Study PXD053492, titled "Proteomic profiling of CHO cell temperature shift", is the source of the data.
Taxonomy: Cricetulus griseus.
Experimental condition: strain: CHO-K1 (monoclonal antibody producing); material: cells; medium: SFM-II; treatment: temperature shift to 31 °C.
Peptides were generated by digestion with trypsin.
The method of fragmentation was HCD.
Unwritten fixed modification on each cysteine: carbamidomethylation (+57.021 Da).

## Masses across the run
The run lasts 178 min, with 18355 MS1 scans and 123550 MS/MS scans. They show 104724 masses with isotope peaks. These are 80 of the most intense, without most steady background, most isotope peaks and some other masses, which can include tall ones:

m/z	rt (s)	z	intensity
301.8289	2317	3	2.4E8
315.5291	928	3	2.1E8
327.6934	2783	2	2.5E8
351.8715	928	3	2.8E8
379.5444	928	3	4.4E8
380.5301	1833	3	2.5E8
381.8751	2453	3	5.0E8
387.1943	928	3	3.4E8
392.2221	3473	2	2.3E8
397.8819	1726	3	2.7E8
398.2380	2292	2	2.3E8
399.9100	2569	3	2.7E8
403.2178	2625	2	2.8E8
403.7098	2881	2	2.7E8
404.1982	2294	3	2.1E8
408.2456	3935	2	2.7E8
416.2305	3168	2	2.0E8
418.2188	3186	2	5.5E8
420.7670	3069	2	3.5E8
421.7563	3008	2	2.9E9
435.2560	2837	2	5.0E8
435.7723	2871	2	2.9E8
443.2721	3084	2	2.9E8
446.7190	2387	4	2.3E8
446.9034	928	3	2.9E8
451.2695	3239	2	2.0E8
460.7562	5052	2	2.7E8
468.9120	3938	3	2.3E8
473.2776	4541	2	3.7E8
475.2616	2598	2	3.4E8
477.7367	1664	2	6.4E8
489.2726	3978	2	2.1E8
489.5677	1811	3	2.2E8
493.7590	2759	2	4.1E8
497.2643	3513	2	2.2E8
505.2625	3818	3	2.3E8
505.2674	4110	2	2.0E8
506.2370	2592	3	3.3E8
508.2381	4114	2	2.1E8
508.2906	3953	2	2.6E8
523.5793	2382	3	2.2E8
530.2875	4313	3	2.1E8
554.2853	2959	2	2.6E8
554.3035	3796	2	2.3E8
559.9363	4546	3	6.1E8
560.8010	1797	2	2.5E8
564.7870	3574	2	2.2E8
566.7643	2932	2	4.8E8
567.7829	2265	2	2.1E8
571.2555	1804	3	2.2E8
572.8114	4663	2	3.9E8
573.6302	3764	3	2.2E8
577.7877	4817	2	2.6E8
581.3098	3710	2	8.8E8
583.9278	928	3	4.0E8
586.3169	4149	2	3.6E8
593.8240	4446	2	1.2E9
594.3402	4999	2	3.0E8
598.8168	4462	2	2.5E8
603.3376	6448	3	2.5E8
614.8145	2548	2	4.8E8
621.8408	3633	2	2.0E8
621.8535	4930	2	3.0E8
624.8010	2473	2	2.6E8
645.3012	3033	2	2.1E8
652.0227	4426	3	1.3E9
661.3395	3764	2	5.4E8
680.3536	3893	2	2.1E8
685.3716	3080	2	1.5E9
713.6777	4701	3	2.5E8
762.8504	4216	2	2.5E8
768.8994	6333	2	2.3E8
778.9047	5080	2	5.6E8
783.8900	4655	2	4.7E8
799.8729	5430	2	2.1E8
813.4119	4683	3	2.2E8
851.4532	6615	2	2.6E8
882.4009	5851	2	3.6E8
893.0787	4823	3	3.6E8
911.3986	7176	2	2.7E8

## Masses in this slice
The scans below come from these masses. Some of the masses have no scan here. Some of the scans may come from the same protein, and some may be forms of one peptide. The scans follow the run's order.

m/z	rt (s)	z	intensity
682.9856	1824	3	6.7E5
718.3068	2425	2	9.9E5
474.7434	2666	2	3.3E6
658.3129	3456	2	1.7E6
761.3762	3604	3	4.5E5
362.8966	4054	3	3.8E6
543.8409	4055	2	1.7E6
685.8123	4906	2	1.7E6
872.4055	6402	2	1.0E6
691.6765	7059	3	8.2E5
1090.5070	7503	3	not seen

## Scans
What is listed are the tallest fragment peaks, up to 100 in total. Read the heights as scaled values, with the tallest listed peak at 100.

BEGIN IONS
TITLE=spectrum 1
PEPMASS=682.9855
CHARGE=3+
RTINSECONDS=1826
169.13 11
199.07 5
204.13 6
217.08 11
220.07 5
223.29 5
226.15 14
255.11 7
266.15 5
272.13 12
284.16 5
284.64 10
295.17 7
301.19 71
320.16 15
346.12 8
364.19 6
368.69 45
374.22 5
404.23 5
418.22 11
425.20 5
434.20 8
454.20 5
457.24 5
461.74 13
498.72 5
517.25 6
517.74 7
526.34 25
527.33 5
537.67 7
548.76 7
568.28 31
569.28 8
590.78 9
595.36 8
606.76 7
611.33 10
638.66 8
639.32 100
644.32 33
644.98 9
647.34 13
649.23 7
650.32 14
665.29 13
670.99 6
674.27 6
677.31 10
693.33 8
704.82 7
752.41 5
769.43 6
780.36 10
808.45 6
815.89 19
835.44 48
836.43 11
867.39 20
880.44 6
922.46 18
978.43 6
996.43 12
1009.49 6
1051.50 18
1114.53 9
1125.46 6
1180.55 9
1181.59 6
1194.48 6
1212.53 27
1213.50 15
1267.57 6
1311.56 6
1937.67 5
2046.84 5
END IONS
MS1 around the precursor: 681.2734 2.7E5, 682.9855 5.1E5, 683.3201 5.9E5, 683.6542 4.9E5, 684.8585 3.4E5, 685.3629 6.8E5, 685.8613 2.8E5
Top hit: DRPAQAPVSEESSS[+79.9663]PKPGK (very likely)
Protein: WASH complex subunit 2 (Washc2, Q91Y25)
Labelled peaks: 199.07: internal-SE-18 | 204.13: y(2) | 217.08: internal-SE | 226.15: internal-PK | 255.11: b(2)-17 | 272.13: b(2) | 284.16: y(3)-17 | 284.64: b(5)^2+ | 301.19: y(3) | 320.16: b(6)^2+ | 346.12: internal-SEE | 368.69: b(7)^2+ | 418.22: b(8)^2+ | 425.20: y(8)-18^2+ | 434.20: y(8)^2+ | 461.74: b(9)^2+ | 498.72: y(9)^2+ | 517.25: b(10)-18^2+ | 517.74: b(10)-17^2+ | 526.34: y(5) | 568.28: b(5) | 590.78: b(11)^2+ | 595.36: y(6)-98 | 606.76: y(11)^2+ | 639.32: b(6) | 650.32: parent-98^3+ | 677.31: parent-17^3+ | 693.33: y(6) | 704.82: y(13)^2+ | 769.43: y(8)-98 | 780.36: y(7) | 835.44: b(8) | 867.39: y(8) | 922.46: b(9) | 978.43: y(9)-18 | 996.43: y(9) | 1051.50: b(10) | 1114.53: y(11)-98 | 1125.46: y(10) | 1180.55: b(11) | 1194.48: y(11)-18 | 1267.57: b(12) | 1311.56: y(12)

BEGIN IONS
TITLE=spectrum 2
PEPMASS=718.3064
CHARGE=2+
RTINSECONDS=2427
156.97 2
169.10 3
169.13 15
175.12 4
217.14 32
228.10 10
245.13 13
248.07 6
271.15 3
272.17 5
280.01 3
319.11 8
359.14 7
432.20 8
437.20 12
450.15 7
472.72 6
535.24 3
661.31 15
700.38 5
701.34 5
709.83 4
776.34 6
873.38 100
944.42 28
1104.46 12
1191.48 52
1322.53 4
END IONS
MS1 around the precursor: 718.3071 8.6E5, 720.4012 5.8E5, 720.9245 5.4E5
Top hit: IMSCAPDTQCPR (near certain)
Protein: (E3-independent) E2 ubiquitin-conjugating enzyme (Ube2o, A0A8C2LDX5)
Labelled peaks: 175.12: y(1) | 217.14: a(2) | 245.13: b(2) | 248.07: internal-SC | 272.17: y(2) | 319.11: internal-SCA | 432.20: y(3) | 437.20: y(7)^2+ | 450.15: internal-MSCA | 472.72: y(8)^2+ | 661.31: y(5) | 776.34: y(6) | 873.38: y(7) | 944.42: y(8) | 1104.46: y(9) | 1191.48: y(10) | 1322.53: y(11)

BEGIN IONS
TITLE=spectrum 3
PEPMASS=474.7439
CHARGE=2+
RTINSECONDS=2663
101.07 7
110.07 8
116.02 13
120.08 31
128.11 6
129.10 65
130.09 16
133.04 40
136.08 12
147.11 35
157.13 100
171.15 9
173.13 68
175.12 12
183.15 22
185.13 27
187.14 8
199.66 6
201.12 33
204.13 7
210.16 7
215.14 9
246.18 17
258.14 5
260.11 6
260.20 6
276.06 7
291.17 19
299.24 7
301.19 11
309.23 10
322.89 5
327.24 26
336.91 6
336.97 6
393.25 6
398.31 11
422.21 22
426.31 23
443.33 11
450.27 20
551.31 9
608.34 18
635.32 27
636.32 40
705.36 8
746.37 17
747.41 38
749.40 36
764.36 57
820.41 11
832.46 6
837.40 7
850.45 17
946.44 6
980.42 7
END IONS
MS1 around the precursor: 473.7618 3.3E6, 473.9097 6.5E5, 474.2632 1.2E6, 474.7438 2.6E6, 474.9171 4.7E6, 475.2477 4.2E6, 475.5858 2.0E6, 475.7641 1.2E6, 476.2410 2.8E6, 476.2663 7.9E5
Top hit: ALENVMSGK (near certain)
Protein: NADH dehydrogenase [ubiquinone] 1 alpha subcomplex subunit 2 (Ndufa2, G3I592)
Labelled peaks: 129.10: y(1)-18 | 130.09: y(1)-17 | 147.11: y(1) | 157.13: a(2) | 185.13: b(2) | 204.13: y(2) | 291.17: y(3) | 422.21: y(4) | 635.32: y(6) | 764.36: y(7)
Further peaks fit a co-eluting peptide: KVVVCDNGTGFVK (3+, m/z 474.91): 246.18: y(2) | 327.24: b(3) | 426.31: b(4) | 450.27: y(4) | 608.34: y(6)

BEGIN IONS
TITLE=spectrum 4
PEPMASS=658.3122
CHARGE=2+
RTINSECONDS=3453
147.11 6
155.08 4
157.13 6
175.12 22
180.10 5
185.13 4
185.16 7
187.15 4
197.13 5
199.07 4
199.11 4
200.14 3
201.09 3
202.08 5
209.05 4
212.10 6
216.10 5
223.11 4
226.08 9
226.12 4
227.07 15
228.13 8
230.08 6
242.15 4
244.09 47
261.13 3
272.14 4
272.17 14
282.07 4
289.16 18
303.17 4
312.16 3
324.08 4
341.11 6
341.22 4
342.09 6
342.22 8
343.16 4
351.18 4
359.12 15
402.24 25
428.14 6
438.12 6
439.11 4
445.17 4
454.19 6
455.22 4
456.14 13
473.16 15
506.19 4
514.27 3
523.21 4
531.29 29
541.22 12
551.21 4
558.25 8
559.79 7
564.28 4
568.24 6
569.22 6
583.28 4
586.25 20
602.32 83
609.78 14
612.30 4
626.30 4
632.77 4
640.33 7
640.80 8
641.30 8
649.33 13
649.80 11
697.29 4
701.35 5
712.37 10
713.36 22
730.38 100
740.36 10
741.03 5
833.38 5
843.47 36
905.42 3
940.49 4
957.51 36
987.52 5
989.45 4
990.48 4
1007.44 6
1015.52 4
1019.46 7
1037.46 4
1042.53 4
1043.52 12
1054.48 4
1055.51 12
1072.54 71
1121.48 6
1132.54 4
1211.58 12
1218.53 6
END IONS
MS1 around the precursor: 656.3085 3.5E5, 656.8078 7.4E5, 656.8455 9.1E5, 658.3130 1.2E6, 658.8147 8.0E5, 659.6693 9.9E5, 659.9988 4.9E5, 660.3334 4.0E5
Top hit: DQDNLQAELNR (near certain)
Protein: Kinesin-like protein (H671_3g9463, A0A061IA72)
Labelled peaks: 175.12: y(1) | 200.14: internal-NL-28 | 201.09: internal-AE | 202.08: internal-DN-28 | 216.10: a(2) | 226.08: b(2)-18 | 227.07: b(2)-17 | 228.13: internal-NL | 230.08: internal-DN | 242.15: internal-LQ | 244.09: b(2) | 272.14: y(2)-17 | 289.16: y(2) | 341.11: b(3)-18 | 342.09: b(3)-17 | 343.16: internal-DNL | 359.12: b(3) | 402.24: y(3) | 445.17: a(4) | 456.14: b(4)-17 | 473.16: b(4) | 514.27: y(4)-17 | 531.29: y(4) | 558.25: a(5) | 568.24: b(5)-18 | 569.22: b(5)-17 | 586.25: b(5) | 602.32: y(5) | 649.80: parent-17^2+ | 712.37: y(6)-18 | 713.36: y(6)-17 | 730.38: y(6) | 843.47: y(7) | 940.49: y(8)-17 | 957.51: y(8) | 1055.51: y(9)-17 | 1072.54: y(9)

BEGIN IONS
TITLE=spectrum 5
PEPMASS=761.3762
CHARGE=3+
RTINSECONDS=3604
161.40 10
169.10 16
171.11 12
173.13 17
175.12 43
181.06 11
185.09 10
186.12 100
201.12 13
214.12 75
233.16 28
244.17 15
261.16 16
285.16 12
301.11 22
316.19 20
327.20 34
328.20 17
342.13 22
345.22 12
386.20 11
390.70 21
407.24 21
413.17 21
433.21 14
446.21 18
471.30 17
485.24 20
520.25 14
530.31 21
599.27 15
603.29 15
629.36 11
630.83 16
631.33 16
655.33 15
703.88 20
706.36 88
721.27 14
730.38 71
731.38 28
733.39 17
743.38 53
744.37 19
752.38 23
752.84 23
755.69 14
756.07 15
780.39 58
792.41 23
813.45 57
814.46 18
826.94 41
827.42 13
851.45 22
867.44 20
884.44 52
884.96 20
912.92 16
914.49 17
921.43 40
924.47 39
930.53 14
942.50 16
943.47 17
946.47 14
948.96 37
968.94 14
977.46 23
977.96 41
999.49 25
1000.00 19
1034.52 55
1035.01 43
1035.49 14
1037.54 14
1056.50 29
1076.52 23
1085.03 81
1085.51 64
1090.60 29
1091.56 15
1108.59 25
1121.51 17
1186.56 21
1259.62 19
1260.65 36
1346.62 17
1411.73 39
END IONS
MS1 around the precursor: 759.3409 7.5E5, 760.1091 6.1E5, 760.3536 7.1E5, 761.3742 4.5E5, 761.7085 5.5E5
Top hit: IGNTEDGALPKEDEPSVGQVAR (near certain)
Protein: (E3-independent) E2 ubiquitin-conjugating enzyme (Ube2o, A0A8C2LDX5)
Labelled peaks: 171.11: b(2) | 175.12: y(1) | 285.16: b(3) | 328.20: y(3)-17 | 342.13: internal-DEP | 345.22: y(3) | 386.20: b(4) | 407.24: y(8)^2+ | 530.31: y(5) | 599.27: internal-PKEDE | 706.36: y(13)^2+ | 755.69: parent-17^3+ | 813.45: y(8) | 826.94: y(16)^2+ | 884.44: y(17)^2+ | 942.50: y(9) | 948.96: y(18)^2+ | 999.49: y(19)^2+ | 1056.50: y(20)^2+ | 1076.52: y(21)-17^2+ | 1085.03: y(21)^2+ | 1186.56: y(11) | 1411.73: y(13)

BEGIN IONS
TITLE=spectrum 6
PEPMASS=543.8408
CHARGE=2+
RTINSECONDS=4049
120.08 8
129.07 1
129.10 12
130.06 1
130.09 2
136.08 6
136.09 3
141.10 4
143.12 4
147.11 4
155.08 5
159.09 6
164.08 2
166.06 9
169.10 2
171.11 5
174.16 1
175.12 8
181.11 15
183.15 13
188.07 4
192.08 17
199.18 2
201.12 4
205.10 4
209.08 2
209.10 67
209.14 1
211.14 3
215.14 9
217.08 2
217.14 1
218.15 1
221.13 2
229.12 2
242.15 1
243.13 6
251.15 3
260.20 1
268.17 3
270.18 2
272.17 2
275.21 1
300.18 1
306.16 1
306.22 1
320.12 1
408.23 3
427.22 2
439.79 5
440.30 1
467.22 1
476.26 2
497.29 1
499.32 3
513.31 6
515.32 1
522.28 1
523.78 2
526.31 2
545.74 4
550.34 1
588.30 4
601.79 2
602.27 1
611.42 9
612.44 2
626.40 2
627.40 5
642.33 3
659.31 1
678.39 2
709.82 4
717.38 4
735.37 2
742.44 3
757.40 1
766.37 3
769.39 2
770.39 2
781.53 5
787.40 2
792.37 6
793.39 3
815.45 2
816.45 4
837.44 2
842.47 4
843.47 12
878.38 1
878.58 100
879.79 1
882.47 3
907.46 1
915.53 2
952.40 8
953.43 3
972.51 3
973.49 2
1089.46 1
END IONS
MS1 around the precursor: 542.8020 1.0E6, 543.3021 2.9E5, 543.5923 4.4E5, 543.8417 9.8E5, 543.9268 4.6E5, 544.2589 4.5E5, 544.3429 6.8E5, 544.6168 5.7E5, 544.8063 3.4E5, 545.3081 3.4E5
Top hit: AHPGLPILIR (very likely)
Protein: NADH dehydrogenase [ubiquinone] 1 alpha subcomplex subunit 2 (Ndufa2, G3I592)
Labelled peaks: 143.12: internal-GL-28 | 155.08: internal-PG | 171.11: internal-GL | 175.12: y(1) | 181.11: a(2) | 183.15: internal-LP-28 | 209.10: b(2) | 211.14: internal-LP | 268.17: internal-PGL | 306.22: y(5)^2+ | 439.79: y(8)^2+ | 476.26: b(5) | 611.42: y(5) | 781.53: y(7) | 878.58: y(8)

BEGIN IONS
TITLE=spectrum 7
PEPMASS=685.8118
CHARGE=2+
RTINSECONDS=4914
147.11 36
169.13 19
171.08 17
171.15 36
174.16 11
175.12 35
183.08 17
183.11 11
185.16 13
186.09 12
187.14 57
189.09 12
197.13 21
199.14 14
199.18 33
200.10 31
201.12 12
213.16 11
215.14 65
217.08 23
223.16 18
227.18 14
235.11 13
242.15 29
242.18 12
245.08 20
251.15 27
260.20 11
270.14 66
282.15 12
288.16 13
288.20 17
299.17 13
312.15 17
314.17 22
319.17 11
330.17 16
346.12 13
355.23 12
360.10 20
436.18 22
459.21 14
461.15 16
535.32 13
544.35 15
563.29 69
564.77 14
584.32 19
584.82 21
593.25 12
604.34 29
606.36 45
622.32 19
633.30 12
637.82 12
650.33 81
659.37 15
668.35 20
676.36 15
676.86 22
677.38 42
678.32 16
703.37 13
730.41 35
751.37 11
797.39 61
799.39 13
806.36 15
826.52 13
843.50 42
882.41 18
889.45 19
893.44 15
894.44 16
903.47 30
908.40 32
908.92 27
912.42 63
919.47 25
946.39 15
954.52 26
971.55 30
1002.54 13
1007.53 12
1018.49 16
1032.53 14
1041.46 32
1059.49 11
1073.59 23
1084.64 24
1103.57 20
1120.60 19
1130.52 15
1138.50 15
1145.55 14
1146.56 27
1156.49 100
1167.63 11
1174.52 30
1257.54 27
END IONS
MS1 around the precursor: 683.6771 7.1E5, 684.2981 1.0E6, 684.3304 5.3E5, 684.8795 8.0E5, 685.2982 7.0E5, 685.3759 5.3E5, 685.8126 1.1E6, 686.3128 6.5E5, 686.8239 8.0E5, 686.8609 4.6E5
Top hit: LTDEDFSPFGSR (near certain)
Protein: WASH complex subunit 2 (Washc2, Q91Y25)
Labelled peaks: 175.12: y(1) | 187.14: a(2) | 197.13: b(2)-18 | 215.14: b(2) | 312.15: b(3)-18 | 319.17: y(3) | 330.17: b(3) | 346.12: internal-TDE | 360.10: internal-DED | 459.21: b(4) | 461.15: internal-TDED | 563.29: y(5) | 633.30: y(6)-17 | 650.33: y(6) | 797.39: y(7) | 912.42: y(8) | 1041.46: y(9) | 1156.49: y(10) | 1257.54: y(11)
Further peaks fit a co-eluting peptide: STVIQLADGQVLK (2+, m/z 686.39): 147.11: y(1) | 189.09: b(2) | 260.20: y(2) | 544.35: y(5) | 659.37: y(6) | 730.41: y(7) | 971.55: y(9) | 1084.64: y(10)

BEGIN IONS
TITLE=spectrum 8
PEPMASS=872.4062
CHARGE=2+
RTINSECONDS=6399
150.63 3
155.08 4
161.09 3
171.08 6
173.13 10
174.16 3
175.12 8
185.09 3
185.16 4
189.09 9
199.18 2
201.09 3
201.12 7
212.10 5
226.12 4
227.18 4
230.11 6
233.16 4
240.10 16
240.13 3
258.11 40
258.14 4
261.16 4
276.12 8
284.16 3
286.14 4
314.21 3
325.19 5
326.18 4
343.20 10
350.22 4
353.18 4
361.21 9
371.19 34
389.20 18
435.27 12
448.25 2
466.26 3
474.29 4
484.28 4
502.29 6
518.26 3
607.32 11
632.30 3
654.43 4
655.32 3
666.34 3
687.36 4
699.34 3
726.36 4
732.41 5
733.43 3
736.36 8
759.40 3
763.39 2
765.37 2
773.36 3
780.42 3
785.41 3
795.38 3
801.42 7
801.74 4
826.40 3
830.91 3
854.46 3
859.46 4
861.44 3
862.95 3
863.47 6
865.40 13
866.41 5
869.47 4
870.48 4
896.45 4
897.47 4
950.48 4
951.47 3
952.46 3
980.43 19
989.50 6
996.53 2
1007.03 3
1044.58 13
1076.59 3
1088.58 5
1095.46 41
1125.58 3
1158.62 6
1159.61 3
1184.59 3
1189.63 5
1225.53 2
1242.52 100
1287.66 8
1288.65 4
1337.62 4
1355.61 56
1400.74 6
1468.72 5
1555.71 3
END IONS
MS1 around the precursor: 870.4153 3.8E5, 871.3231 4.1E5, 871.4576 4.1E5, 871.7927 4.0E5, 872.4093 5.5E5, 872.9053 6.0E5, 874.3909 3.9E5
Top hit: STSIIFDDEEGDLFR (near certain)
Protein: WASH complex subunit 2 (Washc2, Q91Y25)
Labelled peaks: 161.09: a(2) | 171.08: b(2)-18 | 173.13: internal-SI-28 | 175.12: y(1) | 189.09: b(2) | 199.18: internal-II-28 | 201.12: internal-SI | 227.18: internal-II | 233.16: internal-IF-28 | 258.11: b(3)-18 | 261.16: internal-IF | 276.12: b(3) | 286.14: internal-GDL | 314.21: internal-SII | 361.21: a(4) | 371.19: b(4)-18 | 389.20: b(4) | 435.27: y(3) | 474.29: a(5) | 484.28: b(5)-18 | 502.29: b(5) | 607.32: y(5) | 736.36: y(6) | 865.40: y(7) | 980.43: y(8) | 1095.46: y(9) | 1242.52: y(10) | 1355.61: y(11) | 1555.71: y(13)

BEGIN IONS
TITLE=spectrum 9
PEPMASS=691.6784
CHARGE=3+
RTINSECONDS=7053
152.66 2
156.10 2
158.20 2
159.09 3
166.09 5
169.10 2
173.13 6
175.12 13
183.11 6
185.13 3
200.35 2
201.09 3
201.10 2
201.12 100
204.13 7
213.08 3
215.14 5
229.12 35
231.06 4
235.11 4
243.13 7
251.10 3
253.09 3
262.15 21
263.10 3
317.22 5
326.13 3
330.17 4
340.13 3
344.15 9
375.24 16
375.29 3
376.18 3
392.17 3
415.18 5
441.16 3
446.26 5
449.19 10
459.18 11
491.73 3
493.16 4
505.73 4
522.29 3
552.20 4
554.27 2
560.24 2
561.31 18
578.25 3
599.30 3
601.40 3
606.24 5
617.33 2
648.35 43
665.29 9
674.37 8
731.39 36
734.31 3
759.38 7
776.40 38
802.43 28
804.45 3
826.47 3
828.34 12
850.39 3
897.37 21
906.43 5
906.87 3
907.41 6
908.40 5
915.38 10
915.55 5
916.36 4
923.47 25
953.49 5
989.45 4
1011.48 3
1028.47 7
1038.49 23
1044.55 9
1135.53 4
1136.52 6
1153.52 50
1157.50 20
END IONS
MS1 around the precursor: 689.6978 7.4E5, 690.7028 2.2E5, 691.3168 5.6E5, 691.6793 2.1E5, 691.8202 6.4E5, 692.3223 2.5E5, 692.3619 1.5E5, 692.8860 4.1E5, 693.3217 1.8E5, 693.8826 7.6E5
Top hit: no peptide assigned
Part of the spectrum fits: DLDDFQSWLSR (2+, m/z 691.32): 175.12: y(1) | 229.12: b(2) | 262.15: y(2) | 344.15: b(3) | 375.24: y(3) | 459.18: b(4) | 561.31: y(4) | 606.24: b(5) | 648.35: y(5) | 776.40: y(6) | 923.47: y(7) | 1038.49: y(8) | 1153.52: y(9)

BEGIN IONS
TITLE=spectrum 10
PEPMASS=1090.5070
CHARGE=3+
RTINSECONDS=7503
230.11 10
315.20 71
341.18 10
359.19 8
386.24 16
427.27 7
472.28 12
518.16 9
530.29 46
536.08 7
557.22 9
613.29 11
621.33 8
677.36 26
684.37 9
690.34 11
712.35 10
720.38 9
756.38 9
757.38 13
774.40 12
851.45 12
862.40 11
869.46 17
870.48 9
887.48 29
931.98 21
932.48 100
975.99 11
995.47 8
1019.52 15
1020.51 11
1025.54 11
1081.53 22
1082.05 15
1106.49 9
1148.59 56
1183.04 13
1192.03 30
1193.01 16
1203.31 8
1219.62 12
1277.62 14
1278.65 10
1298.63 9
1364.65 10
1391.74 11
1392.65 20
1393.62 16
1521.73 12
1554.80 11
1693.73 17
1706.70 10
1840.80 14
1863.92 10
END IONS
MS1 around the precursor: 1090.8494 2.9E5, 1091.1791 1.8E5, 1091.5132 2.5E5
Top hit: SASLLSSQLPTSGSLFGDEDEEDNLFGSAPAK (very likely)
Protein: WASH complex subunit 2 (Washc2, Q91Y25)
Labelled peaks: 315.20: y(3) | 341.18: b(4)-18 | 359.19: b(4) | 386.24: y(4) | 472.28: b(5) | 530.29: y(6) | 677.36: y(7) | 756.38: b(8)-18 | 757.38: b(8)-17 | 774.40: b(8) | 869.46: b(9)-18 | 887.48: b(9) | 1019.52: y(10) | 1183.04: y(23)-18^2+ | 1192.03: y(23)^2+ | 1277.62: y(12) | 1298.63: b(14)-18 | 1392.65: y(13) | 1693.73: y(16) | 1840.80: y(17)

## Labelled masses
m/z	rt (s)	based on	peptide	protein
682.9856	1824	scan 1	DRPAQAPVSEESSS[+79.9663]PKPGK	Washc2
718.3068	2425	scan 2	IMSCAPDTQCPR	Ube2o
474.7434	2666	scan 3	ALENVMSGK	Ndufa2
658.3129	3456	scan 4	DQDNLQAELNR	Kinesin-like protein (A0A061IA72)
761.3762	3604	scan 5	IGNTEDGALPKEDEPSVGQVAR	Ube2o
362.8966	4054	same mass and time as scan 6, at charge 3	AHPGLPILIR	Ndufa2
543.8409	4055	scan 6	AHPGLPILIR	Ndufa2
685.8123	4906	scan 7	LTDEDFSPFGSR	Washc2
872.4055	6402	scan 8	STSIIFDDEEGDLFR	Washc2
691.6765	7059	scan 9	no label	-
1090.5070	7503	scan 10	SASLLSSQLPTSGSLFGDEDEEDNLFGSAPAK	Washc2

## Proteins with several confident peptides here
- Scans 1, 7, 8 and 10: 4 peptides of WASH complex subunit 2 (Washc2, Q91Y25). These scans cover residues 338-349, 374-392, 460-474 and 540-571 of its 1317 residues.
- Scans 2 and 5: 2 peptides of (E3-independent) E2 ubiquitin-conjugating enzyme (Ube2o, A0A8C2LDX5). These scans cover residues 402-413 and 668-689 of its 1298 residues.
- Scans 3 and 6: 2 peptides of NADH dehydrogenase [ubiquinone] 1 alpha subcomplex subunit 2 (Ndufa2, G3I592). These scans cover residues 47-56 and 90-98 of its 99 residues.